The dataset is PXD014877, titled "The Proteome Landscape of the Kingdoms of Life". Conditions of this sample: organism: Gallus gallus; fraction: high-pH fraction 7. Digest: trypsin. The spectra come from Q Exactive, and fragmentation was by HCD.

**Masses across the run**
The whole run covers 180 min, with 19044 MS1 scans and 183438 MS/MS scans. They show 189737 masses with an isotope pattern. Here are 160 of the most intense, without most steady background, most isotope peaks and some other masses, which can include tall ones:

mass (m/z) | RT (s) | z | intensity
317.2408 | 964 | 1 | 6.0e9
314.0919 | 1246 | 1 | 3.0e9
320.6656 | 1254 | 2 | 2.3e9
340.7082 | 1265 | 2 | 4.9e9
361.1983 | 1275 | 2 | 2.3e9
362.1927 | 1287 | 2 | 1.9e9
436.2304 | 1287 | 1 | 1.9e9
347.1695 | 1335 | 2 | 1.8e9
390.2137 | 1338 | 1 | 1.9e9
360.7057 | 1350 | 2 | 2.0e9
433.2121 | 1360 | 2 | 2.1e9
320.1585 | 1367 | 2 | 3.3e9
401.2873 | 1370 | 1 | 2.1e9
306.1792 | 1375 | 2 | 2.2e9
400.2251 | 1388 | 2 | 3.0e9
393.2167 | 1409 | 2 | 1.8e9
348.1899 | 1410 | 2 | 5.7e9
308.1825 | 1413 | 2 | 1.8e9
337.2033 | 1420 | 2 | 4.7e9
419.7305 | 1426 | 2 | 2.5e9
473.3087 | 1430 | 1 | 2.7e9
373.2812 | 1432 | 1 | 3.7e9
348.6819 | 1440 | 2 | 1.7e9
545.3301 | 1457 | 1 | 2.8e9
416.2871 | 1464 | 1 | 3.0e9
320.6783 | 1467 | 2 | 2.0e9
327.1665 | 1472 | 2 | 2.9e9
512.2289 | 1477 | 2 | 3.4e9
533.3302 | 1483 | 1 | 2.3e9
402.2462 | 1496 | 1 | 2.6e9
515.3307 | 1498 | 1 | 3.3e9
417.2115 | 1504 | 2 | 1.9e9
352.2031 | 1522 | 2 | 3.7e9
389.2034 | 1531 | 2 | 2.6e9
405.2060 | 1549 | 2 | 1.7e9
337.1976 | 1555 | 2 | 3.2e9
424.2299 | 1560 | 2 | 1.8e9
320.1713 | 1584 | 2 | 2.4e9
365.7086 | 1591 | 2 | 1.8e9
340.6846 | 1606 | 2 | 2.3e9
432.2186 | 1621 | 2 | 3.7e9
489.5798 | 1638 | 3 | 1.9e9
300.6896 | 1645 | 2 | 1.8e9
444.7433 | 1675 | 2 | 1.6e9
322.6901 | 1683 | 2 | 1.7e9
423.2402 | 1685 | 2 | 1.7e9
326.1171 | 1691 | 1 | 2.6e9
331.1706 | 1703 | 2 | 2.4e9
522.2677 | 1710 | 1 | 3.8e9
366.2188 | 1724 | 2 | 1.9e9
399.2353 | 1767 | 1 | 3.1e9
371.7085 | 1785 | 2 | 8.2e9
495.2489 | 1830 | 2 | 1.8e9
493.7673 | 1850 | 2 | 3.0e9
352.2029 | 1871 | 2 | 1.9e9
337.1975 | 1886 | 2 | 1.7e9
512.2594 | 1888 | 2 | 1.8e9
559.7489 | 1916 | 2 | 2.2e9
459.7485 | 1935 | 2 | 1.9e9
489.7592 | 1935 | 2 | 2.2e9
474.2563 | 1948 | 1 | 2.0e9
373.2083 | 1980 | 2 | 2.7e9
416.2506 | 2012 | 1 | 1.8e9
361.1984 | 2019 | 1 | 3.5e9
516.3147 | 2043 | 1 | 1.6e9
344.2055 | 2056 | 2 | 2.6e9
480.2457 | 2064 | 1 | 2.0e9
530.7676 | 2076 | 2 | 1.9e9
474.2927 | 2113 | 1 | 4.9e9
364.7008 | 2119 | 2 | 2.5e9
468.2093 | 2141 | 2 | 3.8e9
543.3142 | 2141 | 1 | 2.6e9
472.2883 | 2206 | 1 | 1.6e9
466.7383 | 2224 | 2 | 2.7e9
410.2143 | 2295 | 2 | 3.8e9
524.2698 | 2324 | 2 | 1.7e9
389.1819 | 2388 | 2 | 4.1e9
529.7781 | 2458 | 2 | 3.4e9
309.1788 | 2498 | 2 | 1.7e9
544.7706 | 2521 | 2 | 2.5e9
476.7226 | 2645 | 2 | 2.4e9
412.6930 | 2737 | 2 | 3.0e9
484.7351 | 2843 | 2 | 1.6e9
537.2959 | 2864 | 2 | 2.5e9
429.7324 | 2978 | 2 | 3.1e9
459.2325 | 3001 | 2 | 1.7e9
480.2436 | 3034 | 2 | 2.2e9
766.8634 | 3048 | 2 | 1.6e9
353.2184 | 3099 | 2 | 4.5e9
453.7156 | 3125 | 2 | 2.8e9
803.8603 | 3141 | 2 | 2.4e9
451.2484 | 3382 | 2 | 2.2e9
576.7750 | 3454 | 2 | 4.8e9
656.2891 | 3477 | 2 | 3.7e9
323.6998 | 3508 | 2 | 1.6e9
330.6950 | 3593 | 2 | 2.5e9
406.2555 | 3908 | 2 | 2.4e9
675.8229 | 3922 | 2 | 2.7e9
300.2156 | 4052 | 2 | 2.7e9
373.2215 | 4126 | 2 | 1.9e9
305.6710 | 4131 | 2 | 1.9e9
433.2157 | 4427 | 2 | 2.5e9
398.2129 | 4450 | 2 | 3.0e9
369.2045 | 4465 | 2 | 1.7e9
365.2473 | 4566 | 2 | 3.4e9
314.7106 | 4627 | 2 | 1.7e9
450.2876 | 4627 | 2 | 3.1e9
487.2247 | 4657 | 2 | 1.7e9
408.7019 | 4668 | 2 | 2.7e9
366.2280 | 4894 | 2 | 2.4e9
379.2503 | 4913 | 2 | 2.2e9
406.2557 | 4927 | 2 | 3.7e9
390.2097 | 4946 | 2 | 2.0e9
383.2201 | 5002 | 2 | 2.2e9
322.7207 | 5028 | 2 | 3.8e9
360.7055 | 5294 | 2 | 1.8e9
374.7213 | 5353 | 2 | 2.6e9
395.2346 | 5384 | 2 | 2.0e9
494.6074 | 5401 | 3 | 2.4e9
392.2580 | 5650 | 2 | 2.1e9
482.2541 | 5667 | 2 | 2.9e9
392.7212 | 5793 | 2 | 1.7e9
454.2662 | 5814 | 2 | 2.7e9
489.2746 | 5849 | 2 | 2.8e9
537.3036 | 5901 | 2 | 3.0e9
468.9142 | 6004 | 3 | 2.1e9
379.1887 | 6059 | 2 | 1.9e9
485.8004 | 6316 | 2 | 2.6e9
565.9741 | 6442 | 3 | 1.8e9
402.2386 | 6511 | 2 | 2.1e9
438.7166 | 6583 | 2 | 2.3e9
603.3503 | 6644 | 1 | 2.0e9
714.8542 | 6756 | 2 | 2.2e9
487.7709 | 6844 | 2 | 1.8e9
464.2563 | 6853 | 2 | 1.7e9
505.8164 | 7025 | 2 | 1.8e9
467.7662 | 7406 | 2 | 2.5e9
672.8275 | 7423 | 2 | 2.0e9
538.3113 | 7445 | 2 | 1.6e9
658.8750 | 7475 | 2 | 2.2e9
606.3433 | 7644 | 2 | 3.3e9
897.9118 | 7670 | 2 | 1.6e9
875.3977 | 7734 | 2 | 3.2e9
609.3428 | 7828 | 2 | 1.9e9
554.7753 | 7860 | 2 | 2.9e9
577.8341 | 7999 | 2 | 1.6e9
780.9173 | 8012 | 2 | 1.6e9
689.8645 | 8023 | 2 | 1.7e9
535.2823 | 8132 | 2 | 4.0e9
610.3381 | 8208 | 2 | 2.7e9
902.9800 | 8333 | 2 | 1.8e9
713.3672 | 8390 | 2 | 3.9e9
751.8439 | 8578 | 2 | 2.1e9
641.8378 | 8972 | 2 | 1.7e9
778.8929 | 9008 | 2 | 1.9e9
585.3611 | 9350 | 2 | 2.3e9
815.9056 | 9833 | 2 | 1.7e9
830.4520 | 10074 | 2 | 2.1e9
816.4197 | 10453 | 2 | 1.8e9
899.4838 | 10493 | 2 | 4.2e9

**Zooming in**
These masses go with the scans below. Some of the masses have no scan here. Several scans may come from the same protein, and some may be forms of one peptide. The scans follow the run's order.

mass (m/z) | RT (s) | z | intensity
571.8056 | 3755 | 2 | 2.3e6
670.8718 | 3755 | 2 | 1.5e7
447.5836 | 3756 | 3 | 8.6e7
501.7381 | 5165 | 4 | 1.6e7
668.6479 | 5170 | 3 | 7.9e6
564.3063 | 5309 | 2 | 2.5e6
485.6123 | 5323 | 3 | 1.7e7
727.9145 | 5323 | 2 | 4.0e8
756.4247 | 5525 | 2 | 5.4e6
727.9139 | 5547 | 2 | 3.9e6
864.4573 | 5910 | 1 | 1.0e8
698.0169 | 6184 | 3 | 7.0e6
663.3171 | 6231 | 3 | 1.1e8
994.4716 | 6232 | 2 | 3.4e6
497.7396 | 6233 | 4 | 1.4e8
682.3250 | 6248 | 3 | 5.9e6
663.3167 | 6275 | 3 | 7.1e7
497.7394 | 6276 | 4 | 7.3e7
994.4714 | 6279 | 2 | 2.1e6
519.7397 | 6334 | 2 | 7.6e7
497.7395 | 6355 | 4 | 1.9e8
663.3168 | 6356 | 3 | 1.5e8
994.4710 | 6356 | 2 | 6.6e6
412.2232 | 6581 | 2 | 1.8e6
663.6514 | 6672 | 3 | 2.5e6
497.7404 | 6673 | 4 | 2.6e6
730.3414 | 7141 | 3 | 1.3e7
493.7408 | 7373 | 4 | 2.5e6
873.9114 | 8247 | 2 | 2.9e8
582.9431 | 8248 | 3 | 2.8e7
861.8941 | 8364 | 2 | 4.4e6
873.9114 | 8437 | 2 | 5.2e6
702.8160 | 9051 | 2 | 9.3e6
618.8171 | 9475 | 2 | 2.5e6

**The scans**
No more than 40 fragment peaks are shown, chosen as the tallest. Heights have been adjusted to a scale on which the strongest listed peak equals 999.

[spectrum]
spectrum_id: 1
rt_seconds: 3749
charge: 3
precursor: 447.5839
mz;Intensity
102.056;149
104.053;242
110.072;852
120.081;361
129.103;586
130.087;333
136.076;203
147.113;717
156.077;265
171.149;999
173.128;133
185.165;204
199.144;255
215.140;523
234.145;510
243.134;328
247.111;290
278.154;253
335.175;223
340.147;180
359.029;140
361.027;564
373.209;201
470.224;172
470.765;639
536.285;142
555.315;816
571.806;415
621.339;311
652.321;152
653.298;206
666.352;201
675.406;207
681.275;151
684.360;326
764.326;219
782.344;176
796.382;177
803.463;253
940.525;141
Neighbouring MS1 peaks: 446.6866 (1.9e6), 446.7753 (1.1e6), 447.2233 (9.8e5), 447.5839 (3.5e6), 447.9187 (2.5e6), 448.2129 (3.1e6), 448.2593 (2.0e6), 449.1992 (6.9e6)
Best hit: VVAMHQSQLISK
Confidence in the match: secure
From: Eukaryotic translation initiation factor 5 (EIF5, Q5ZIE0)
Annotated peaks: 171.149 is a2; 110.072 is H immonium; 147.113 is y1; 470.765 is y8++; 129.103 is y1-H2O; 234.145 is y2; 571.806 is y10++; 130.087 is y1-NH3; 621.339 is y11++; 199.144 is b2; 803.463 is y7; 104.053 is M immonium; 675.406 is y6; 340.147 is AMH internal; 536.285 is y9++; 940.525 is y8

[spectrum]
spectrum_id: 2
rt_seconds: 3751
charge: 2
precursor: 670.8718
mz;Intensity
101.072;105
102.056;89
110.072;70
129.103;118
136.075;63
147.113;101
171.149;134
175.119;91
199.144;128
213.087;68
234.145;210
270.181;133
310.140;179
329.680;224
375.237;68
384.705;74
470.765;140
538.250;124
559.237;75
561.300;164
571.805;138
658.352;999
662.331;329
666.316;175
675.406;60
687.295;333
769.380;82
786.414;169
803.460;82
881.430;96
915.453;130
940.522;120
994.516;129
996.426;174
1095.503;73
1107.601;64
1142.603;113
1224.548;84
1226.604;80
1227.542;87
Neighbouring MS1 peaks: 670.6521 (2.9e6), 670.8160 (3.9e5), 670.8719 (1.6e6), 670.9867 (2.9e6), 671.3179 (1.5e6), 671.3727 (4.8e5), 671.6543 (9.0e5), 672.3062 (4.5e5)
Same neutral mass as scan 1, in a different charge state and at about the same time. The peaks in common include scan 1's b2, y1, y2, y6, y7, y8, y8++ and y10++.
Best hit: VVAMHQSQLISK
Confidence in the match: secure
From: Eukaryotic translation initiation factor 5 (EIF5, Q5ZIE0)
Annotated peaks: 234.145 is y2; 470.765 is y8++; 571.805 is y10++; 171.149 is a2; 270.181 is b3; 994.516 is b9; 199.144 is b2; 940.522 is y8; 129.103 is y1-H2O; 1142.603 is y10; 101.072 is Q immonium; 147.113 is y1; 881.430 is b8; 803.460 is y7; 110.072 is H immonium; 1107.601 is b10; 675.406 is y6

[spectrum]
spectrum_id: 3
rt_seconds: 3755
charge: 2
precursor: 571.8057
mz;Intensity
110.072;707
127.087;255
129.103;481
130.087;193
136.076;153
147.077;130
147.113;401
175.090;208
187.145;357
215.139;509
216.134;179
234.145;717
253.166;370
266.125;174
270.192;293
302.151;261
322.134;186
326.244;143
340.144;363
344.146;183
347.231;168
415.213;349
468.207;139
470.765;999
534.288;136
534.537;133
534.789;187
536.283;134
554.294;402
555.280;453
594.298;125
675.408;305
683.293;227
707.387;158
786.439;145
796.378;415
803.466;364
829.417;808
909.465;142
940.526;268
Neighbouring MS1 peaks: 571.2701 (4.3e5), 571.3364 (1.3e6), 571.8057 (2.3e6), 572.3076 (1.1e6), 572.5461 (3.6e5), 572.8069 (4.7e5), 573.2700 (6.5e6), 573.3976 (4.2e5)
Against scan 2, this peptide measures about 198.13 Da lighter. The two peak together, so the shorter may have broken off the longer in the ion source. The peaks in common include that scan's y1, y2, y6, y7, y8 and y8++. Moved by the same mass: scan 2's b8 to 683.293 (b6 here), b9 to 796.378 (b7 here), b10 to 909.465 (b8 here).
Best hit: AMHQSQLISK
Confidence in the match: secure
From: Eukaryotic translation initiation factor 5 (EIF5, Q5ZIE0)
Annotated peaks: 470.765 is y8++; 234.145 is y2; 110.072 is H immonium; 129.103 is y1-H2O; 796.378 is b7; 147.113 is y1; 803.466 is y7; 340.144 is b3; 675.408 is y6; 940.526 is y8; 683.293 is b6; 175.090 is a2; 130.087 is y1-NH3; 322.134 is b3-H2O; 216.134 is y2-H2O; 266.125 is HQ internal; 347.231 is y3; 786.439 is y7-NH3; 909.465 is b8; 468.207 is b4; 536.283 is y9++

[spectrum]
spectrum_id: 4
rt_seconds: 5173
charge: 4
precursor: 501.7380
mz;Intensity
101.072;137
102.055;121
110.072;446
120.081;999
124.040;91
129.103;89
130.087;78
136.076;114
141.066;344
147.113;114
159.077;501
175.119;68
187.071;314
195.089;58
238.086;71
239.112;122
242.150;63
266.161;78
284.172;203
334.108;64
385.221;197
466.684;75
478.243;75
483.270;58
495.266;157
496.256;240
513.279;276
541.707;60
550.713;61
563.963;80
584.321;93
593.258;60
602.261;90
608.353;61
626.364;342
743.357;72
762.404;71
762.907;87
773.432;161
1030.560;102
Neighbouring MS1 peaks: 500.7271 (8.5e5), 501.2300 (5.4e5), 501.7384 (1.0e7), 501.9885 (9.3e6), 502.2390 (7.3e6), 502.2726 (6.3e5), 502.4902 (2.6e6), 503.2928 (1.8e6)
Best hit: GEM(ox)M(ox)DLQHGSLFLQTHK
Confidence in the match: secure
From: L-lactate dehydrogenase B chain (LDHB, P00337)
Annotated peaks: 120.081 is F immonium; 159.077 is a2; 110.072 is H immonium; 626.364 is y5; 187.071 is b2; 513.279 is y4; 496.256 is y4-NH3; 284.172 is y2; 385.221 is y3; 773.432 is y6; 495.266 is y4-H2O; 101.072 is Q immonium; 239.112 is TH internal; 102.055 is E immonium; 147.113 is y1; 584.321 is y10++; 129.103 is y1-H2O; 762.907 is y13++ 13C; 266.161 is y2-H2O; 130.087 is y1-NH3; 762.404 is y13++; 334.108 is b3; 242.150 is LQ internal; 608.353 is y5-H2O; 550.713 is b10-H2O++; 195.089 is HG internal

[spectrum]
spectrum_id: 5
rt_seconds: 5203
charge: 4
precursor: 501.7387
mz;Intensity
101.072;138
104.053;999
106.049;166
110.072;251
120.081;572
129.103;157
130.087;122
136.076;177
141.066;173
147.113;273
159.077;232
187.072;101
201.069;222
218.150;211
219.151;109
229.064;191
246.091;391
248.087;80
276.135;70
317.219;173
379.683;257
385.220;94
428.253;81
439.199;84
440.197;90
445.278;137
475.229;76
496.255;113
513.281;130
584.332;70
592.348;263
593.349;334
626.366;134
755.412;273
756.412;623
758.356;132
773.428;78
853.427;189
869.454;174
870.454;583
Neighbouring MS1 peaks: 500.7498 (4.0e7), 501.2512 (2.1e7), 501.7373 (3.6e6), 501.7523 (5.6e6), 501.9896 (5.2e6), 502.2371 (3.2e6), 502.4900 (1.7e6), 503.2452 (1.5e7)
Same precursor as scan 4. Shared peaks include scan 4's b2, y1, y3, y4, y5 and y6.
Best hit: GEM(ox)M(ox)DLQHGSLFLQTHK
Confidence in the match: probable
From: L-lactate dehydrogenase B chain (LDHB, P00337)
Annotated peaks: 104.053 is M immonium; 756.412 is y6-NH3; 120.081 is F immonium; 147.113 is y1; 755.412 is y6-H2O; 110.072 is H immonium; 159.077 is a2; 129.103 is y1-H2O; 101.072 is Q immonium; 626.366 is y5; 513.281 is y4; 130.087 is y1-NH3; 496.255 is y4-NH3; 187.072 is b2; 385.220 is y3; 773.428 is y6
Looks chimeric with: MNYFQVAK, charge 2, m/z 500.75; its peaks: 218.150 is y2; 246.091 is b2; 317.219 is y3; 445.278 is y4; 592.348 is y5; 869.454 is y7

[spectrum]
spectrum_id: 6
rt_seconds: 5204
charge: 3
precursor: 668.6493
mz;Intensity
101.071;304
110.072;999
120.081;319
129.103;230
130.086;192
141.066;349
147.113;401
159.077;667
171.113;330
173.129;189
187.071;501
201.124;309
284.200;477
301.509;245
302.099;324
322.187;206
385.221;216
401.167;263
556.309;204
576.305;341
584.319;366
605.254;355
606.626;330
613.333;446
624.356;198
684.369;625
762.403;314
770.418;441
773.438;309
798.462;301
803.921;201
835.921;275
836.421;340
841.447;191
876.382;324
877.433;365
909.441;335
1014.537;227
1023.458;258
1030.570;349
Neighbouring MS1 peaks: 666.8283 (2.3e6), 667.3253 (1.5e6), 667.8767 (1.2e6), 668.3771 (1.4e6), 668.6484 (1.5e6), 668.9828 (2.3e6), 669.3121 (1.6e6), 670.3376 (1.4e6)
Same neutral mass as scan 5, in a different charge state and at about the same time. Shared peaks include that scan's b2, y1, y3 and y6.
Best hit: GEM(ox)M(ox)DLQHGSLFLQTHK
Confidence in the match: secure
From: L-lactate dehydrogenase B chain (LDHB, P00337)
Annotated peaks: 110.072 is H immonium; 159.077 is a2; 187.071 is b2; 147.113 is y1; 584.319 is y10++; 1030.570 is y9; 836.421 is y14++ 13C; 909.441 is y15++; 606.626 is y15+++; 120.081 is F immonium; 762.403 is y13++; 773.438 is y6; 101.071 is Q immonium; 835.921 is y14++; 129.103 is y1-H2O; 385.221 is y3; 803.921 is y14-CH4SO++; 130.086 is y1-NH3

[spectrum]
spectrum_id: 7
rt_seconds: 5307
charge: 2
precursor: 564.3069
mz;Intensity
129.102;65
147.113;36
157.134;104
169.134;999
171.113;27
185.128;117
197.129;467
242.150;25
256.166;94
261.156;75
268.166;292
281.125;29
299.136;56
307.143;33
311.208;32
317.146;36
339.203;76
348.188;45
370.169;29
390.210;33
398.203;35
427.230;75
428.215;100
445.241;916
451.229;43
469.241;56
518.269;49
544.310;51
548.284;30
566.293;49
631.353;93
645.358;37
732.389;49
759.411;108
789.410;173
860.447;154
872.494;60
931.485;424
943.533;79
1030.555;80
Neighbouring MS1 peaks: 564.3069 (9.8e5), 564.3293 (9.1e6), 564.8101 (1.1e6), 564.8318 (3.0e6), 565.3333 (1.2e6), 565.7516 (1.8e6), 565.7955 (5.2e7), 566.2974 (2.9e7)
Best hit: PVAAGSTVPSNK
Confidence in the match: secure
From: L-lactate dehydrogenase B chain (LDHB, P00337)
Annotated peaks: 169.134 is a2; 445.241 is y4; 197.129 is b2; 931.485 is y10; 268.166 is b3; 789.410 is y8; 860.447 is y9; 428.215 is y4-NH3; 1030.555 is y11; 339.203 is b4; 427.230 is y4-H2O; 261.156 is y2; 129.102 is y1-H2O; 299.136 is PSN internal; 544.310 is y5; 732.389 is y7; 566.293 is b7-H2O; 348.188 is y3; 645.358 is y6; 147.113 is y1; 317.146 is AGST internal; 398.203 is VPSN internal; 311.208 is a4; 281.125 is PSN-H2O internal; 171.113 is VA internal; 242.150 is VAA internal

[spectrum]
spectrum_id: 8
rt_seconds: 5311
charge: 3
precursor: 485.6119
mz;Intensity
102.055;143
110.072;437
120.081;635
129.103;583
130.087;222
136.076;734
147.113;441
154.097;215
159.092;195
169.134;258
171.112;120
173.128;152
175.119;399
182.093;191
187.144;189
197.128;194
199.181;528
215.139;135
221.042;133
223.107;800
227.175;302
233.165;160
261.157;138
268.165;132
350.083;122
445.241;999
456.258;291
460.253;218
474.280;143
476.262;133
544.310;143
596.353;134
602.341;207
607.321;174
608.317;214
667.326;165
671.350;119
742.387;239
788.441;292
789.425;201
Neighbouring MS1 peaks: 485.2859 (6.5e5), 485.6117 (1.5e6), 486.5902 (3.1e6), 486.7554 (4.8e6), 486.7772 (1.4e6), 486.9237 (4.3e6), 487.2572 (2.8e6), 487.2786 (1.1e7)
Relative to scan 7, the neutral mass is about 327.21 Da heavier. Shared peaks include that scan's y1, y2, y4 and y5.
Best hit: LITPVAAGSTVPSNK
Confidence in the match: probable
From: L-lactate dehydrogenase B chain (LDHB, P00337)
Annotated peaks: 445.241 is y4; 129.103 is y1-H2O; 199.181 is a2; 147.113 is y1; 227.175 is b2; 130.087 is y1-NH3; 544.310 is y5; 261.157 is y2; 268.165 is PVA internal

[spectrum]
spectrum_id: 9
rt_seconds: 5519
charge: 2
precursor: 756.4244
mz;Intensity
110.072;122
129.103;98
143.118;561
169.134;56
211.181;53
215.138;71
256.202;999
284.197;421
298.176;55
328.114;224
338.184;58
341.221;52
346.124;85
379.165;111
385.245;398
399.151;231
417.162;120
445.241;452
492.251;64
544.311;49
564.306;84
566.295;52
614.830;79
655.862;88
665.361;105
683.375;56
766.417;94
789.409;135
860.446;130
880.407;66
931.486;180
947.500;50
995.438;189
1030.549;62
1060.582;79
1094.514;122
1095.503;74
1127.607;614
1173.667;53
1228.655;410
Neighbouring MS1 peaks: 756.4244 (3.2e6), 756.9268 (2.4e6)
Against scan 8, this peptide measures about 57.02 Da heavier. Shared peaks include scan 8's y4 and y5. Shifted by that mass: scan 8's b2 to 284.197.
Best hit: (cam)-LITPVAAGSTVPSNK
Confidence in the match: favoured
From: L-lactate dehydrogenase B chain (LDHB, P00337), if the peptide is right
Annotated peaks: 256.202 is a2; 1127.607 is y12; 143.118 is a1; 445.241 is y4; 284.197 is b2; 1228.655 is y13; 385.245 is b3; 931.486 is y10; 789.409 is y8; 860.446 is y9; 129.103 is y1-H2O; 564.306 is y12++; 614.830 is y13++; 215.138 is IT internal; 1030.549 is y11; 298.176 is TPV internal; 544.311 is y5

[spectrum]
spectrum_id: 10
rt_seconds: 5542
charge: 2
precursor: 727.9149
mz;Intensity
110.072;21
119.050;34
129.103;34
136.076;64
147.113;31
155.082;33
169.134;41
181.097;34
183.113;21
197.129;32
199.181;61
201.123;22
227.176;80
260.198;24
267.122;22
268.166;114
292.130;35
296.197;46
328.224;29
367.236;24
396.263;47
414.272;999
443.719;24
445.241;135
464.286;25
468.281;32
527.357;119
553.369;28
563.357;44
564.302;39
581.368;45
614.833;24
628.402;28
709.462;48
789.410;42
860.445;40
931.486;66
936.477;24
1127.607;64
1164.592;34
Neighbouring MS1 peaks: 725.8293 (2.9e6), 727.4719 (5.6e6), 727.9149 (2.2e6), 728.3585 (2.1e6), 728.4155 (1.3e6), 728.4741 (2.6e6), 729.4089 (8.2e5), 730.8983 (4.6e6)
The same neutral mass as scan 8, in a different charge state, but 4 min later. The peaks in common include scan 8's b2, y1 and y4.
Best hit: LITPVAAGSTVPSNK
Confidence in the match: secure
From: L-lactate dehydrogenase B chain (LDHB, P00337)
Annotated peaks: 445.241 is y4; 268.166 is PVA internal; 227.176 is b2; 931.486 is y10; 1127.607 is y12; 199.181 is a2; 789.410 is y8; 860.445 is y9; 564.302 is y12++; 129.103 is y1-H2O; 147.113 is y1; 328.224 is b3; 614.833 is y13++

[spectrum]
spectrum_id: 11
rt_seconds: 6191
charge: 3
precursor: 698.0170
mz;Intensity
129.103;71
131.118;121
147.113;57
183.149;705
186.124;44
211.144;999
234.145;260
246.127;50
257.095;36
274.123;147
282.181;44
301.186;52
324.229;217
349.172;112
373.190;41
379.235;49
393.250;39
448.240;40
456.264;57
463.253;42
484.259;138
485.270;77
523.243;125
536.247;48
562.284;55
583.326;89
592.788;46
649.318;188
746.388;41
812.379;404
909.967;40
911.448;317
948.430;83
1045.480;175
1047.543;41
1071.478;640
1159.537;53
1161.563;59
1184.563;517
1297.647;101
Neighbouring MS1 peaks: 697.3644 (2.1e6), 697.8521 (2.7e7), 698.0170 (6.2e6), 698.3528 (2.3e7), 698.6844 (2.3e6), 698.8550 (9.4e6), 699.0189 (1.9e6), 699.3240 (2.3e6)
Best hit: LC(cam)TFILK(cam)NPPESGDTGTGK
Confidence in the match: outside chance
From: Eukaryotic translation initiation factor 5 (EIF5, Q5ZIE0), if the peptide is right
Annotated peaks: 1045.480 is y11; 274.123 is b2; 523.243 is y11++; 948.430 is y10; 129.103 is y1-H2O; 147.113 is y1; 246.127 is a2; 186.124 is y2-H2O; 463.253 is y5; 909.967 is y17++

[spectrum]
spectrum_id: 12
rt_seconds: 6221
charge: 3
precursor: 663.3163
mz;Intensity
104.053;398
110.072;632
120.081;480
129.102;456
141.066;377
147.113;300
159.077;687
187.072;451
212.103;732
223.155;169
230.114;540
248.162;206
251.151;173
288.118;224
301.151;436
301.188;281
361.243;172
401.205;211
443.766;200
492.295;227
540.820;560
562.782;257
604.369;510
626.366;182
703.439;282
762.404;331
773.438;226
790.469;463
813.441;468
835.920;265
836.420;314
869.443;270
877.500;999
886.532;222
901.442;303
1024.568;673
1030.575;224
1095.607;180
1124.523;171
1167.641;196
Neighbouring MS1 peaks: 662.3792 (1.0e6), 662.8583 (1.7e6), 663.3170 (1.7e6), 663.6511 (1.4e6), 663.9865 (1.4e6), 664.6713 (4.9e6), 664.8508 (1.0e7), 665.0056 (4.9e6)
Relative to scan 4, the neutral mass is about 16.00 Da lighter. Recurring here: scan 4's b2, y1, y5, y6 and y13++.
Best hit: GEMM(ox)DLQHGSLFLQTHK
Confidence in the match: probable
From: L-lactate dehydrogenase B chain (LDHB, P00337)
Annotated peaks: 159.077 is a2; 110.072 is H immonium; 120.081 is F immonium; 129.102 is y1-H2O; 187.072 is b2; 104.053 is M immonium; 762.404 is y13++; 836.420 is y14++ 13C; 901.442 is y15++; 147.113 is y1; 869.443 is y15-CH4SO++; 835.920 is y14++; 773.438 is y6; 1030.575 is y9; 443.766 is y7++; 1167.641 is y10; 626.366 is y5
Looks chimeric with: ASAAFSSVGSVITK, charge 2, m/z 662.86; its peaks: 230.114 is b3; 248.162 is y2; 301.151 is b4; 361.243 is y3; 604.369 is y6; 703.439 is y7; 790.469 is y8; 877.500 is y9; 1024.568 is y10; 1095.607 is y11

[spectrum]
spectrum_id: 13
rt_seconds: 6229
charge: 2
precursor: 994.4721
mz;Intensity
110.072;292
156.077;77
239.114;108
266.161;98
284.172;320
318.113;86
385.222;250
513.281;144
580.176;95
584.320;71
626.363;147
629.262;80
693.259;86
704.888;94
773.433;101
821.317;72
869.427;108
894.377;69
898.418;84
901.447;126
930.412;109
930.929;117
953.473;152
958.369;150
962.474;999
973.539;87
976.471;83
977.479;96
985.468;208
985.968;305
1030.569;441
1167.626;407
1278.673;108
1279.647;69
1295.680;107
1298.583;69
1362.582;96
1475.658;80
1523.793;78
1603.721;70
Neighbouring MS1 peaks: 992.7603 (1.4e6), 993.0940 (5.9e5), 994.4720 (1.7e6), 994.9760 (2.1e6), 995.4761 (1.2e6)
Same neutral mass as scan 12, at another charge and at about the same time. Recurring here: scan 12's y5, y6, y9, y10 and y15++.
Best hit: GEMM(ox)DLQHGSLFLQTHK
Confidence in the match: probable
From: L-lactate dehydrogenase B chain (LDHB, P00337)
Annotated peaks: 962.474 is prec-CH4SO++; 1030.569 is y9; 1167.626 is y10; 284.172 is y2; 985.968 is prec-NH3++; 110.072 is H immonium; 385.222 is y3; 985.468 is prec-H2O++; 958.369 is b8; 626.363 is y5; 513.281 is y4; 901.447 is y15++; 239.114 is TH internal; 1278.673 is y11-NH3; 1295.680 is y11; 773.433 is y6; 266.161 is y2-H2O; 1362.582 is b12; 580.176 is b5; 704.888 is y12++; 973.539 is y8; 693.259 is b6; 318.113 is b3; 1475.658 is b13; 629.262 is b6-CH4SO; 1523.793 is y13; 821.317 is b7; 584.320 is y10++; 1603.721 is b14; 1298.583 is b12-CH4SO; 894.377 is b8-CH4SO

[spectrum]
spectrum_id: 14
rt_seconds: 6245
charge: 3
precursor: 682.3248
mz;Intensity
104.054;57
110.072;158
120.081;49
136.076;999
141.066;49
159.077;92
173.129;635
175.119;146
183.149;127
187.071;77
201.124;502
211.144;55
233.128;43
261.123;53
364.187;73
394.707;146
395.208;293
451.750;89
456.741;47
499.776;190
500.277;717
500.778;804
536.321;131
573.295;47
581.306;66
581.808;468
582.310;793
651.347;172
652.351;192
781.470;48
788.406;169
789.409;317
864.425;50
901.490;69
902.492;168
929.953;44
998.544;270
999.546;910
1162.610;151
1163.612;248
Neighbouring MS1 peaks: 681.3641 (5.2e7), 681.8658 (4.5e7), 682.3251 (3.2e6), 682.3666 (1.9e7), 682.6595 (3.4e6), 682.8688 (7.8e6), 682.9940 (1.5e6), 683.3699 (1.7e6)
Best hit: not identified

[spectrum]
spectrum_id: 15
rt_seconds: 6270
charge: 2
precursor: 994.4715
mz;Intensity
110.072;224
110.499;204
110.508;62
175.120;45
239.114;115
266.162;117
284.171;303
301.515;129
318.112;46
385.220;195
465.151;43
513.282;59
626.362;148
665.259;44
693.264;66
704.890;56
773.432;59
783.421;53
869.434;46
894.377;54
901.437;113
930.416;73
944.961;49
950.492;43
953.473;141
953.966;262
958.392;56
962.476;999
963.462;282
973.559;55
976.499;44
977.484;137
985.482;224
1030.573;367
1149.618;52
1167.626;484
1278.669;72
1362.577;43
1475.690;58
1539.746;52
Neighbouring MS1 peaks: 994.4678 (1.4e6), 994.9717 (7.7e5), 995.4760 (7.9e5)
The same precursor as scan 13. The peaks in common include that scan's y4, y5, y6, y8, y9, y10, y12++ and y15++.
Best hit: GEMM(ox)DLQHGSLFLQTHK
Confidence in the match: probable
From: L-lactate dehydrogenase B chain (LDHB, P00337)
Annotated peaks: 962.476 is prec-CH4SO++; 1167.626 is y10; 1030.573 is y9; 284.171 is y2; 110.072 is H immonium; 985.482 is prec-H2O++; 385.220 is y3; 626.362 is y5; 266.162 is y2-H2O; 239.114 is TH internal; 901.437 is y15++; 1278.669 is y11-NH3; 693.264 is b6; 773.432 is y6; 513.282 is y4; 1475.690 is b13; 704.890 is y12++; 958.392 is b8; 973.559 is y8; 894.377 is b8-CH4SO; 1149.618 is y10-H2O; 318.112 is b3; 1362.577 is b12; 465.151 is b4

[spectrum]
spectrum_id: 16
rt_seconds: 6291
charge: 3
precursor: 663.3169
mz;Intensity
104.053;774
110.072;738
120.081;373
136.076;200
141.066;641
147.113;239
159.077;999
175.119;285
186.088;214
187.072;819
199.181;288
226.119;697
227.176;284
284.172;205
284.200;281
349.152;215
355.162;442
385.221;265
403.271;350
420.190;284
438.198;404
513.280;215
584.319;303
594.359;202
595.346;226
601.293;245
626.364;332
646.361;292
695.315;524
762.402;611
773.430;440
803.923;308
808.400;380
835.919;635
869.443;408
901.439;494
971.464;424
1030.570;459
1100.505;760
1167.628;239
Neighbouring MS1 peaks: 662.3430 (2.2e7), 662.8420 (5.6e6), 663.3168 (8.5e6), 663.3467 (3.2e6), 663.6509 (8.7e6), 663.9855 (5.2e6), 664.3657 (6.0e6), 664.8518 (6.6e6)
The same neutral mass as scan 15, at another charge and at about the same time. Shared peaks include that scan's y2, y3, y4, y5, y6, y9, y10 and y15++.
Best hit: GEMM(ox)DLQHGSLFLQTHK
Confidence in the match: secure
From: L-lactate dehydrogenase B chain (LDHB, P00337)
Annotated peaks: 159.077 is a2; 187.072 is b2; 104.053 is M immonium; 110.072 is H immonium; 835.919 is y14++; 762.402 is y13++; 901.439 is y15++; 1030.570 is y9; 773.430 is y6; 869.443 is y15-CH4SO++; 120.081 is F immonium; 626.364 is y5; 803.923 is y14-CH4SO++; 584.319 is y10++; 385.221 is y3; 601.293 is y15+++; 147.113 is y1; 1167.628 is y10; 513.280 is y4; 284.172 is y2

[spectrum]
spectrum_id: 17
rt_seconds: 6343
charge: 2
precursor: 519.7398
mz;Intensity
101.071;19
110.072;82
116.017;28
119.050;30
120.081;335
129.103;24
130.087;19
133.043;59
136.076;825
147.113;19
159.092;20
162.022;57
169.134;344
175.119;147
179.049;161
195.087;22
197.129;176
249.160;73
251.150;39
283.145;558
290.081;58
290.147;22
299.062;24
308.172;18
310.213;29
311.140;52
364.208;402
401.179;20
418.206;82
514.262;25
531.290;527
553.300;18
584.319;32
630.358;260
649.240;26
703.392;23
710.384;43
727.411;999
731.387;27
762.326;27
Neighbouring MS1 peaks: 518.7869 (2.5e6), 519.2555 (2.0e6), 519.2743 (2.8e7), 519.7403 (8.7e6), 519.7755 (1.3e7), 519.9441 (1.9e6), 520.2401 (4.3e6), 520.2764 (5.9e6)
Best hit: YLLHGFEC(cam)
Confidence in the match: probable
From: Eukaryotic translation initiation factor 5 (EIF5, Q5ZIE0)
Annotated peaks: 136.076 is Y immonium; 120.081 is F immonium; 179.049 is y1; 110.072 is H immonium; 249.160 is a2; 133.043 is C(cam) immonium; 290.081 is y2-H2O; 584.319 is b5; 731.387 is b6; 762.326 is y6; 649.240 is y5; 703.392 is a6; 308.172 is LHG internal

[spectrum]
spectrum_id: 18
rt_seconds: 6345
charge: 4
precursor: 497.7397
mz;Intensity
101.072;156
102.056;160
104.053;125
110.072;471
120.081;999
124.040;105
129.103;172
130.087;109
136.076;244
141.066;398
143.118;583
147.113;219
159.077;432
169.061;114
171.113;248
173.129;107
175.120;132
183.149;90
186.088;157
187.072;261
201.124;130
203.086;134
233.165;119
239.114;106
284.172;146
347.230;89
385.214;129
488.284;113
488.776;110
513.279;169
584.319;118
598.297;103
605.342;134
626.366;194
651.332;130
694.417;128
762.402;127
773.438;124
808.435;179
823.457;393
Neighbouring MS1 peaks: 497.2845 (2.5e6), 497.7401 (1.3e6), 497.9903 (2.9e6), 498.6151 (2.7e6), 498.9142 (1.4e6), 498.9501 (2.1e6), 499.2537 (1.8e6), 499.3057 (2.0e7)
The same neutral mass as scan 13, in a different charge state, but 2 min later. The peaks in common include that scan's y2, y4, y5, y6 and y10++.
Best hit: GEMM(ox)DLQHGSLFLQTHK
Confidence in the match: uncertain
Other contenders: GEM(ox)MDLQHGSLFLQTHK [uncertain]
From: L-lactate dehydrogenase B chain (LDHB, P00337)
Annotated peaks under the best match: 120.081 is F immonium; 110.072 is H immonium; 159.077 is a2; 187.072 is b2; 147.113 is y1; 626.366 is y5; 129.103 is y1-H2O; 513.279 is y4; 102.056 is E immonium; 101.072 is Q immonium; 284.172 is y2; 201.124 is SL internal; 762.402 is y13++; 104.053 is M immonium; 773.438 is y6; 584.319 is y10++; 169.061 is b2-H2O; 130.087 is y1-NH3; 173.129 is SL-CO internal; 239.114 is TH internal

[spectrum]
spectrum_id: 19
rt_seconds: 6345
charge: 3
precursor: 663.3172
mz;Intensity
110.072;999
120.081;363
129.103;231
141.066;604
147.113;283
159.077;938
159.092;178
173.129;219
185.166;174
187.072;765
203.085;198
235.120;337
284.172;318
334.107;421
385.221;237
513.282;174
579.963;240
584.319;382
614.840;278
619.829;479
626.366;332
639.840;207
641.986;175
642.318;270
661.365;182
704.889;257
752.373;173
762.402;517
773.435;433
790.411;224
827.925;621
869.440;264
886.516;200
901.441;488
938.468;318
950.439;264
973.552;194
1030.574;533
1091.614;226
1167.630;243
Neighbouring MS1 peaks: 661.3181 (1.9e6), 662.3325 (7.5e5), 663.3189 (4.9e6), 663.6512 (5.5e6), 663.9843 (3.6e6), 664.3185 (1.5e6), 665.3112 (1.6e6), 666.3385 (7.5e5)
The same neutral mass as scan 13, at another charge, but 2 min later. A modification may sit on another residue here, which would move the fragments between the two sites. Recurring here: that scan's y5, y6, y8, y9, y10, y10++, y12++ and y15++.
Best hit: GEM(ox)MDLQHGSLFLQTHK
Confidence in the match: secure
From: L-lactate dehydrogenase B chain (LDHB, P00337)
Annotated peaks: 110.072 is H immonium; 159.077 is a2; 187.072 is b2; 827.925 is y14++; 1030.574 is y9; 762.402 is y13++; 901.441 is y15++; 773.435 is y6; 334.107 is b3; 584.319 is y10++; 120.081 is F immonium; 626.366 is y5; 284.172 is y2; 147.113 is y1; 642.318 is prec-CH4SO+++ 13C; 869.440 is y15-CH4SO++; 704.889 is y12++; 1167.630 is y10; 385.221 is y3; 129.103 is y1-H2O; 639.840 is y11-NH3++; 886.516 is y7; 973.552 is y8; 641.986 is prec-CH4SO+++; 513.282 is y4

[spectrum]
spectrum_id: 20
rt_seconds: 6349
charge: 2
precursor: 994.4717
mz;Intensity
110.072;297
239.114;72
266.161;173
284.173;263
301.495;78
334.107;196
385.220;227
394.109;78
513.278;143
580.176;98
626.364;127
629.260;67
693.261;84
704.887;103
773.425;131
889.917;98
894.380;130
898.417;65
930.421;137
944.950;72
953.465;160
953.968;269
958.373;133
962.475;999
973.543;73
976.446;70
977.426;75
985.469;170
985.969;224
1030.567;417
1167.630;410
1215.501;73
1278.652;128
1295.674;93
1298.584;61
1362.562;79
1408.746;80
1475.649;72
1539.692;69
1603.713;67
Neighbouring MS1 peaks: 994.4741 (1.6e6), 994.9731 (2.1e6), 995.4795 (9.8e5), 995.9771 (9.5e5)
The same neutral mass as scan 16, in a different charge state. A modification may sit on another residue here, which would move the fragments between the two sites. Recurring here: scan 16's y2, y3, y4, y5, y6, y9 and y10.
Best hit: GEM(ox)MDLQHGSLFLQTHK
Confidence in the match: probable
From: L-lactate dehydrogenase B chain (LDHB, P00337)
Annotated peaks: 962.475 is prec-CH4SO++; 1030.567 is y9; 1167.630 is y10; 110.072 is H immonium; 284.173 is y2; 385.220 is y3; 985.969 is prec-NH3++; 334.107 is b3; 266.161 is y2-H2O; 985.469 is prec-H2O++; 513.278 is y4; 958.373 is b8; 773.425 is y6; 894.380 is b8-CH4SO; 1278.652 is y11-NH3; 626.364 is y5; 704.887 is y12++; 580.176 is b5; 1295.674 is y11; 693.261 is b6; 1408.746 is y12; 1362.562 is b12; 394.109 is M(ox)MD internal; 973.543 is y8; 1215.501 is b11; 239.114 is TH internal; 1475.649 is b13; 629.260 is b6-CH4SO; 1603.713 is b14; 1298.584 is b12-CH4SO

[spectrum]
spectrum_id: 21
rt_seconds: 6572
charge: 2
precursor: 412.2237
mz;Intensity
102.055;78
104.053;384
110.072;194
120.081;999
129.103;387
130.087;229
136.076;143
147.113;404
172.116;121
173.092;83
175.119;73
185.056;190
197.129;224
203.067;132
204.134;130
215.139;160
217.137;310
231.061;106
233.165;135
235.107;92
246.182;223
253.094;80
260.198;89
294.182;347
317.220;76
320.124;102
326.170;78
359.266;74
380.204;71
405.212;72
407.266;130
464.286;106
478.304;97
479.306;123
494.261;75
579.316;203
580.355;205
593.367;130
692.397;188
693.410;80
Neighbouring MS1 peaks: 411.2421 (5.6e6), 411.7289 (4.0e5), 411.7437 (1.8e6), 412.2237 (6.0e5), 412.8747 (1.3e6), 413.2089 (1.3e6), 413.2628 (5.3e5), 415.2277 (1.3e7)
Best hit: MLDGFIK
Confidence in the match: secure
From: Eukaryotic translation initiation factor 5 (EIF5, Q5ZIE0)
Annotated peaks: 120.081 is F immonium; 147.113 is y1; 129.103 is y1-H2O; 104.053 is M immonium; 217.137 is a2; 130.087 is y1-NH3; 579.316 is y5; 692.397 is y6; 407.266 is y3; 464.286 is y4; 320.124 is DGF internal; 260.198 is y2

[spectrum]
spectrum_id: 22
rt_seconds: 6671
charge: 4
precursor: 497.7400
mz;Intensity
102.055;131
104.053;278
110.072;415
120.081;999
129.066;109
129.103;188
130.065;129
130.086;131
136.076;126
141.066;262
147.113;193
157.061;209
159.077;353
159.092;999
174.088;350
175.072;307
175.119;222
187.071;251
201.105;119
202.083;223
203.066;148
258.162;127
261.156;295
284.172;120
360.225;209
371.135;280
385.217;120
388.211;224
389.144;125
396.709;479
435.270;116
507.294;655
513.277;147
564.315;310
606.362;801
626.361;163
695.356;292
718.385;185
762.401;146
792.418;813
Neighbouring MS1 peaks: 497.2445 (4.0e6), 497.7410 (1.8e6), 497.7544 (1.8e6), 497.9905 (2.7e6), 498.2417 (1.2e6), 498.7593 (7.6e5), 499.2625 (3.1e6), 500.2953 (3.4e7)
Best hit: GEMM(ox)DLQHGSLFLQTHK
Confidence in the match: uncertain
Other contenders: GEM(ox)MDLQHGSLFLQTHK [uncertain]
From: L-lactate dehydrogenase B chain (LDHB, P00337)
Annotated peaks under the best match: 120.081 is F immonium; 110.072 is H immonium; 159.077 is a2; 104.053 is M immonium; 187.071 is b2; 147.113 is y1; 129.103 is y1-H2O; 626.361 is y5; 513.277 is y4; 762.401 is y13++; 102.055 is E immonium; 130.086 is y1-NH3; 385.217 is y3; 284.172 is y2

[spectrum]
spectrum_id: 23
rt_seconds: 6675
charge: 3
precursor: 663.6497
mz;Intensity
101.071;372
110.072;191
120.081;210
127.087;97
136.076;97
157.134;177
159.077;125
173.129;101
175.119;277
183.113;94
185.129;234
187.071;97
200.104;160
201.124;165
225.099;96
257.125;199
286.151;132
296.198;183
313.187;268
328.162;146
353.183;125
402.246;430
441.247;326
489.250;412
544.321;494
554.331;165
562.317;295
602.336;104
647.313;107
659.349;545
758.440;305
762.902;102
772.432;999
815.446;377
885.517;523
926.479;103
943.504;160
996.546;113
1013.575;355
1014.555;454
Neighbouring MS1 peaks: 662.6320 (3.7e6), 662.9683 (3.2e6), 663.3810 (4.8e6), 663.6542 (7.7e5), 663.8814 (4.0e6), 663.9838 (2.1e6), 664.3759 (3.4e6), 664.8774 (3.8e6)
Best hit: no confident match

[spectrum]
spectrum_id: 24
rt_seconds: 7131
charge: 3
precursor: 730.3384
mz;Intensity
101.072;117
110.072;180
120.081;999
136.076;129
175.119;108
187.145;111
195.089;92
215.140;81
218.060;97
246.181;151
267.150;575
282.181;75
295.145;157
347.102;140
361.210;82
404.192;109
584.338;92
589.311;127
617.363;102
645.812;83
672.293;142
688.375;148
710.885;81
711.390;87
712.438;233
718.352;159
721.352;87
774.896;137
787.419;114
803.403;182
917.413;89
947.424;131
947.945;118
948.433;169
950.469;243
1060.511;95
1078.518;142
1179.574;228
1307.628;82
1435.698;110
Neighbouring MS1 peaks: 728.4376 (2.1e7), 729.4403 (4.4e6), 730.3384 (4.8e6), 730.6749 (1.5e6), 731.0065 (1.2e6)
Best hit: FFGC(cam)ELGAQTQFDVK(cam)NDR
Confidence in the match: probable
From: Eukaryotic translation initiation factor 5 (EIF5, Q5ZIE0)
Annotated peaks: 120.081 is F immonium; 267.150 is a2; 950.469 is y7; 1179.574 is y9; 803.403 is y6; 718.352 is y12++; 295.145 is b2; 688.375 is y5; 1078.518 is y8; 347.102 is GC(cam)E internal; 774.896 is y13++; 589.311 is y4; 947.945 is y16++; 101.072 is Q immonium; 1435.698 is y12; 404.192 is y3; 175.119 is y1; 218.060 is GC(cam) internal; 1060.511 is y8-H2O; 645.812 is y10-NH3++; 1307.628 is y10

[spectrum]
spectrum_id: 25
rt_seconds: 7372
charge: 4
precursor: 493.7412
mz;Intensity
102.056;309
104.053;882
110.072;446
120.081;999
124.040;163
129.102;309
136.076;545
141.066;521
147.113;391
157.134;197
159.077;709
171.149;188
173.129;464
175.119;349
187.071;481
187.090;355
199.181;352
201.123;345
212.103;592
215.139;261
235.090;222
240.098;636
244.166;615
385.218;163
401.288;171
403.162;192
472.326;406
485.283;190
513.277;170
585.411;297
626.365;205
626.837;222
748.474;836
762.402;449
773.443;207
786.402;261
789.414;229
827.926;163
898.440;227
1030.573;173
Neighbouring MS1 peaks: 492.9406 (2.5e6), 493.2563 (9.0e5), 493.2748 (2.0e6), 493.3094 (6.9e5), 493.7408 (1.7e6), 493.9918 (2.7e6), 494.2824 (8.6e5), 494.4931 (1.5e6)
Against scan 12, this peptide measures about 15.99 Da lighter. The peaks in common include that scan's b2, y1, y5, y6, y9 and y13++. Moved by the same mass, divided by the ion's charge: scan 12's y14++ to 827.926.
Best hit: GEMMDLQHGSLFLQTHK
Confidence in the match: secure
From: L-lactate dehydrogenase B chain (LDHB, P00337)
Annotated peaks: 120.081 is F immonium; 104.053 is M immonium; 159.077 is a2; 187.071 is b2; 762.402 is y13++; 110.072 is H immonium; 147.113 is y1; 129.102 is y1-H2O; 102.056 is E immonium; 773.443 is y6; 626.365 is y5; 1030.573 is y9; 513.277 is y4; 385.218 is y3; 827.926 is y14++

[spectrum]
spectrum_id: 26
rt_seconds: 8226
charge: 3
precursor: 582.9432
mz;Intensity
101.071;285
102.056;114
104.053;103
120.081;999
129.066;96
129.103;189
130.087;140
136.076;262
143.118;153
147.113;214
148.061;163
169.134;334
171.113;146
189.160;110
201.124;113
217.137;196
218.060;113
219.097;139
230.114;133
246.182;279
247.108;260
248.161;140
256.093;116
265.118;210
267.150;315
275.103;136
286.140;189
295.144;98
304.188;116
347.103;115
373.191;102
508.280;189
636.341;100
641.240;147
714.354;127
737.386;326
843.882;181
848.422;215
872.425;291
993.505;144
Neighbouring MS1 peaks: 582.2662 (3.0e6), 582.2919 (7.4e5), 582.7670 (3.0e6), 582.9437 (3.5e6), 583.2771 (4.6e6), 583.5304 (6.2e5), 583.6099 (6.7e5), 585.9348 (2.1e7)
Compared with scan 24, the neutral mass is about 442.19 Da lighter. Recurring here: that scan's b2. Shifted by that mass: that scan's y7 to 508.280 (y4 here), y8 to 636.341 (y5 here), y9 to 737.386 (y6 here), y12 to 993.505 (y9 here).
Best hit: FFGC(cam)ELGAQTQFDVK
Confidence in the match: secure
From: Eukaryotic translation initiation factor 5 (EIF5, Q5ZIE0)
Annotated peaks: 120.081 is F immonium; 737.386 is y6; 267.150 is a2; 101.071 is Q immonium; 246.182 is y2; 848.422 is y7-NH3; 147.113 is y1; 508.280 is y4; 129.103 is y1-H2O; 143.118 is LG-CO internal; 641.240 is b5; 171.113 is LG internal; 993.505 is y9; 130.087 is y1-NH3; 230.114 is QT internal; 347.103 is GC(cam)E internal; 102.056 is E immonium; 218.060 is GC(cam) internal; 636.341 is y5; 295.144 is b2; 129.066 is GA internal

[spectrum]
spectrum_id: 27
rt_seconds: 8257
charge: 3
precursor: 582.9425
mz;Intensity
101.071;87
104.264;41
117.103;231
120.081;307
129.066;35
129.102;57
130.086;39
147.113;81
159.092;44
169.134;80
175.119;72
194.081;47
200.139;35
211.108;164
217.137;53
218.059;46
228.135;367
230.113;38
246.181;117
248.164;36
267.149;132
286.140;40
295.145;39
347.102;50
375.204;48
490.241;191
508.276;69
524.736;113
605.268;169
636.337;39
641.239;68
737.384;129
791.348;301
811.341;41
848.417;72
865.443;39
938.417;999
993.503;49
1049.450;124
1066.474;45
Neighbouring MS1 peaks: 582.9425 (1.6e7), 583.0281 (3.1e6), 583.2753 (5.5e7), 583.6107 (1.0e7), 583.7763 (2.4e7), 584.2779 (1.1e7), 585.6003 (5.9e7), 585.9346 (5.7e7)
Same precursor as scan 26. Shared peaks include that scan's b2, b5, y1, y2, y4, y5, y6 and y9.
Best hit: FFGC(cam)ELGAQTQFDVK
Confidence in the match: secure
From: Eukaryotic translation initiation factor 5 (EIF5, Q5ZIE0)
Annotated peaks: 120.081 is F immonium; 267.149 is a2; 737.384 is y6; 246.181 is y2; 101.071 is Q immonium; 147.113 is y1; 848.417 is y7-NH3; 508.276 is y4; 641.239 is b5; 129.102 is y1-H2O; 347.102 is GC(cam)E internal; 993.503 is y9; 811.341 is b7; 295.145 is b2; 130.086 is y1-NH3; 636.337 is y5; 865.443 is y7
Looks chimeric with: VQFWDWER, charge 2, m/z 583.28; its peaks: 175.119 is y1; 228.135 is b2; 375.204 is b3; 490.241 is y3; 605.268 is y4; 791.348 is y5; 938.417 is y6; 1066.474 is y7

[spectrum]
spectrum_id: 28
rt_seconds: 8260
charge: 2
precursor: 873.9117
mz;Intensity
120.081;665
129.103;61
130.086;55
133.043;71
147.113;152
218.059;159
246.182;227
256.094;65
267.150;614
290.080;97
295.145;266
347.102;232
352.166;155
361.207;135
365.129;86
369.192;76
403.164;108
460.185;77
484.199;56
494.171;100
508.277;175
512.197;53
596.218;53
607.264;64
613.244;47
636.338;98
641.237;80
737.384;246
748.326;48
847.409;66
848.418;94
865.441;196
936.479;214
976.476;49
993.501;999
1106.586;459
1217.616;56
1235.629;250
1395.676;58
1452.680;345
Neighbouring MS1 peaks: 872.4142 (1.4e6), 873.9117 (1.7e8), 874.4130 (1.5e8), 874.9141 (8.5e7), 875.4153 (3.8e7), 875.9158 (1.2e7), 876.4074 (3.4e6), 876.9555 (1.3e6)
Same neutral mass as scan 26, in a different charge state. Shared peaks include that scan's b2, b5, y1, y2, y4, y5, y6 and y9.
Best hit: FFGC(cam)ELGAQTQFDVK
Confidence in the match: secure
From: Eukaryotic translation initiation factor 5 (EIF5, Q5ZIE0)
Annotated peaks: 993.501 is y9; 120.081 is F immonium; 267.150 is a2; 1106.586 is y10; 1452.680 is y13; 295.145 is b2; 1235.629 is y11; 737.384 is y6; 347.102 is GC(cam)E internal; 246.182 is y2; 936.479 is y8; 865.441 is y7; 508.277 is y4; 218.059 is GC(cam) internal; 352.166 is b3; 147.113 is y1; 361.207 is y3; 403.164 is C(cam)EL internal; 494.171 is FGC(cam)E internal; 636.338 is y5; 290.080 is C(cam)E internal; 848.418 is y7-NH3; 365.129 is FGC(cam) internal; 641.237 is b5; 460.185 is GC(cam)EL internal; 133.043 is C(cam) immonium; 129.103 is y1-H2O; 1217.616 is y11-H2O; 484.199 is a4; 130.086 is y1-NH3; 512.197 is b4; 976.476 is y9-NH3; 613.244 is a5

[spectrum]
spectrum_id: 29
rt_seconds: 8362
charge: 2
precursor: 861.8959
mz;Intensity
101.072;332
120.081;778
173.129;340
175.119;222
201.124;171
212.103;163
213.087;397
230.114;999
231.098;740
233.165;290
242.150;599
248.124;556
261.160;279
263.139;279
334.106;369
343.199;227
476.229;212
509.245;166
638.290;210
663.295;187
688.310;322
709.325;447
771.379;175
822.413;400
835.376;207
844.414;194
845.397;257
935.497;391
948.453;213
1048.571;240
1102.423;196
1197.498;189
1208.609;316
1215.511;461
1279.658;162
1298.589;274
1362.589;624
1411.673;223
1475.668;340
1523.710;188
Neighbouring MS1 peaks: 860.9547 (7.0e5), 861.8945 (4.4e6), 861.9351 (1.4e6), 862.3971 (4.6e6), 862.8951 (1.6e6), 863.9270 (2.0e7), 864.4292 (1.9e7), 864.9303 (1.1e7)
Compared with scan 15, the neutral mass is about 265.15 Da lighter. Recurring here: that scan's b12 and b13. Moved by the same mass: that scan's y4 to 248.124 (y2 here).
Best hit: GEM(ox)MDLQHGSLFLQT
Confidence in the match: probable
From: L-lactate dehydrogenase B chain (LDHB, P00337)
Annotated peaks: 230.114 is y2-H2O; 120.081 is F immonium; 231.098 is y2-NH3; 1362.589 is b12; 242.150 is LQ internal; 248.124 is y2; 1215.511 is b11; 334.106 is b3; 173.129 is SL-CO internal; 1475.668 is b13; 101.072 is Q immonium; 233.165 is LF-CO internal; 261.160 is LF internal; 1298.589 is b12-CH4SO; 343.199 is y3-H2O; 1411.673 is b13-CH4SO; 1102.423 is b10; 1197.498 is b11-H2O; 201.124 is SL internal

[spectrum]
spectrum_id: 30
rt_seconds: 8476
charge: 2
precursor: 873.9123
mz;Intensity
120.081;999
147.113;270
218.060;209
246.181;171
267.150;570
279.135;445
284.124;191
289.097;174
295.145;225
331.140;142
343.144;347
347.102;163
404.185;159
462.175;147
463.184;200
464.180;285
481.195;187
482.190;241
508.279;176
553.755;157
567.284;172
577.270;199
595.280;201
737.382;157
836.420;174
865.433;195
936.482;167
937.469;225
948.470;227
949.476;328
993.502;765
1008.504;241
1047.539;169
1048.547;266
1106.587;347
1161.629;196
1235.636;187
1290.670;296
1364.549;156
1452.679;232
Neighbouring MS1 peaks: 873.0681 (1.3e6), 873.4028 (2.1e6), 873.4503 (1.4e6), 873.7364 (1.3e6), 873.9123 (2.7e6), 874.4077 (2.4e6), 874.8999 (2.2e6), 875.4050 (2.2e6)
The same precursor as scan 28, but 4 min later. Recurring here: scan 28's y4, y6, y7, y8, y9, y10, y11 and y13.
Best hit: FFGC(cam)ELGAQTQFDVK
Confidence in the match: secure
From: Eukaryotic translation initiation factor 5 (EIF5, Q5ZIE0)
Annotated peaks: 120.081 is F immonium; 993.502 is y9; 267.150 is a2; 1106.587 is y10; 147.113 is y1; 1452.679 is y13; 295.145 is b2; 218.060 is GC(cam) internal; 865.433 is y7; 1235.636 is y11; 508.279 is y4; 246.181 is y2; 936.482 is y8; 347.102 is GC(cam)E internal; 737.382 is y6

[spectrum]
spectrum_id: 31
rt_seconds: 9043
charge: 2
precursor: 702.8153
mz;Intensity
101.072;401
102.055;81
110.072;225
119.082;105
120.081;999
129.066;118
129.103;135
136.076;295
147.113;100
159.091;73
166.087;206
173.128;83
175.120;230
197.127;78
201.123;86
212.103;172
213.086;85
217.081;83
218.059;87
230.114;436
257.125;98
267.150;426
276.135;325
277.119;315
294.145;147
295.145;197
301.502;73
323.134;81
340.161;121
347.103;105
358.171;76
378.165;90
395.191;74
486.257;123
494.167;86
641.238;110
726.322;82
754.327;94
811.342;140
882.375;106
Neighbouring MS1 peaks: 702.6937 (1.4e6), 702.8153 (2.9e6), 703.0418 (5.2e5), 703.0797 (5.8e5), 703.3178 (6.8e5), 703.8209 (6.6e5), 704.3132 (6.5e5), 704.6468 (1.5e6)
Against scan 27, this peptide measures about 342.19 Da lighter. Recurring here: that scan's b2, b5 and b7. Moved by the same mass: scan 27's y4 to 166.087 (y1 here), y5 to 294.145 (y2 here), y6 to 395.191 (y3 here).
Best hit: FFGC(cam)ELGAQTQF
Confidence in the match: secure
From: Eukaryotic translation initiation factor 5 (EIF5, Q5ZIE0)
Annotated peaks: 120.081 is F immonium; 230.114 is QT internal; 267.150 is a2; 101.072 is Q immonium; 276.135 is y2-H2O; 277.119 is y2-NH3; 166.087 is y1; 295.145 is b2; 212.103 is QT-H2O internal; 294.145 is y2; 811.342 is b7; 340.161 is QTQ-H2O internal; 129.066 is GA internal; 641.238 is b5; 882.375 is b8; 347.103 is GC(cam)E internal; 257.125 is GAQ internal; 754.327 is b6; 378.165 is y3-NH3; 218.059 is GC(cam) internal; 494.167 is FGC(cam)E internal; 102.055 is E immonium; 358.171 is QTQ internal; 395.191 is y3

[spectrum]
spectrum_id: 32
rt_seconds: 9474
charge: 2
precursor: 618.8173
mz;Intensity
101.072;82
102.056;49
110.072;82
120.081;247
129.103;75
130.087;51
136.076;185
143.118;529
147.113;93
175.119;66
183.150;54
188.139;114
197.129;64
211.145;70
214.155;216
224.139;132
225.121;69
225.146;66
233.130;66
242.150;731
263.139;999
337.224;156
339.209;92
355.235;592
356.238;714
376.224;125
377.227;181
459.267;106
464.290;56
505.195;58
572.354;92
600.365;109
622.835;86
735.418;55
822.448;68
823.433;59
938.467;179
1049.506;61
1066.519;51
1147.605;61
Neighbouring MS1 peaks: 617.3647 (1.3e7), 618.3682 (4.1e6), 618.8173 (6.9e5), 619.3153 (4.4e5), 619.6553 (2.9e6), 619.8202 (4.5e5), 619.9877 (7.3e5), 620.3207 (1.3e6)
Best hit: (cam)-LQDMLDGFIK
Confidence in the match: favoured
From: Eukaryotic translation initiation factor 5 (EIF5, Q5ZIE0), if the peptide is right
Annotated peaks: 143.118 is a1; 120.081 is F immonium; 938.467 is y8; 147.113 is y1; 101.072 is Q immonium; 129.103 is y1-H2O; 1049.506 is y9-NH3; 823.433 is y7; 464.290 is y4; 1066.519 is y9; 130.087 is y1-NH3

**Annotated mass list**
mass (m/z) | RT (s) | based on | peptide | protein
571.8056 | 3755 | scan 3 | AMHQSQLISK | EIF5
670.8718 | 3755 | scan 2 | VVAMHQSQLISK | EIF5
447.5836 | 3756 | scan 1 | VVAMHQSQLISK | EIF5
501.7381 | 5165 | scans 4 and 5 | GEM(ox)M(ox)DLQHGSLFLQTHK | LDHB
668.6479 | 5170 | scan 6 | GEM(ox)M(ox)DLQHGSLFLQTHK | LDHB
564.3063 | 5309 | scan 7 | PVAAGSTVPSNK | LDHB
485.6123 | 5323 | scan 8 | LITPVAAGSTVPSNK | LDHB
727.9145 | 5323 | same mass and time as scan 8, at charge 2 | LITPVAAGSTVPSNK | LDHB
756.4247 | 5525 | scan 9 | (cam)-LITPVAAGSTVPSNK (uncertain) | LDHB, if the peptide is right
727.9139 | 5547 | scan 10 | LITPVAAGSTVPSNK | LDHB
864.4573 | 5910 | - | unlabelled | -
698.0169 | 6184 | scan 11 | LC(cam)TFILK(cam)NPPESGDTGTGK (only a guess) | EIF5, if the peptide is right
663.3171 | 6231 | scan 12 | GEMM(ox)DLQHGSLFLQTHK | LDHB
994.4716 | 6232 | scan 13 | GEMM(ox)DLQHGSLFLQTHK | LDHB
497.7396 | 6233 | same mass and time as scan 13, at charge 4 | GEMM(ox)DLQHGSLFLQTHK | LDHB
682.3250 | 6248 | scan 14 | unlabelled | -
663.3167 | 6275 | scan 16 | GEMM(ox)DLQHGSLFLQTHK | LDHB
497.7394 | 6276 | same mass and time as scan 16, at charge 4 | GEMM(ox)DLQHGSLFLQTHK | LDHB
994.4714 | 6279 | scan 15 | GEMM(ox)DLQHGSLFLQTHK | LDHB
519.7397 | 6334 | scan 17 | YLLHGFEC(cam) | EIF5
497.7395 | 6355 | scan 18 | GEMM(ox)DLQHGSLFLQTHK (site uncertain) | LDHB
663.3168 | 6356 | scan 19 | GEM(ox)MDLQHGSLFLQTHK | LDHB
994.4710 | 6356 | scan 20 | GEM(ox)MDLQHGSLFLQTHK | LDHB
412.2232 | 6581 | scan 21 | MLDGFIK | EIF5
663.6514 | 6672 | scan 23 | unlabelled | -
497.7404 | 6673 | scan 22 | GEMM(ox)DLQHGSLFLQTHK (site uncertain) | LDHB
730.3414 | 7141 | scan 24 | FFGC(cam)ELGAQTQFDVK(cam)NDR | EIF5
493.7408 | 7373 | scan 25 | GEMMDLQHGSLFLQTHK | LDHB
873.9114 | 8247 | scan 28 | FFGC(cam)ELGAQTQFDVK | EIF5
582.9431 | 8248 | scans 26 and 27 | FFGC(cam)ELGAQTQFDVK | EIF5
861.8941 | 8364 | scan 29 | GEM(ox)MDLQHGSLFLQT | LDHB
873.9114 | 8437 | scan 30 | FFGC(cam)ELGAQTQFDVK | EIF5
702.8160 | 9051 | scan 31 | FFGC(cam)ELGAQTQF | EIF5
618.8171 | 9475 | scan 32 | (cam)-LQDMLDGFIK (uncertain) | EIF5, if the peptide is right

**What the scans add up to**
- Scans 1, 2, 3, 17, 21, 24, 26, 27, 28, 30 and 31: 7 peptides of Eukaryotic translation initiation factor 5 (EIF5, Q5ZIE0). These scans cover residues 56-73, 88-94 and 311-330 of its 430 residues. Scans 11 and 32 may belong here too.
- Scans 4, 5, 6, 7, 8, 10, 12, 13, 15, 16, 18, 19, 20, 22, 25 and 29: 4 peptides of L-lactate dehydrogenase B chain (LDHB, P00337). These scans cover residues 8-22 and 60-76 of its 333 residues. Scan 9 may belong here too.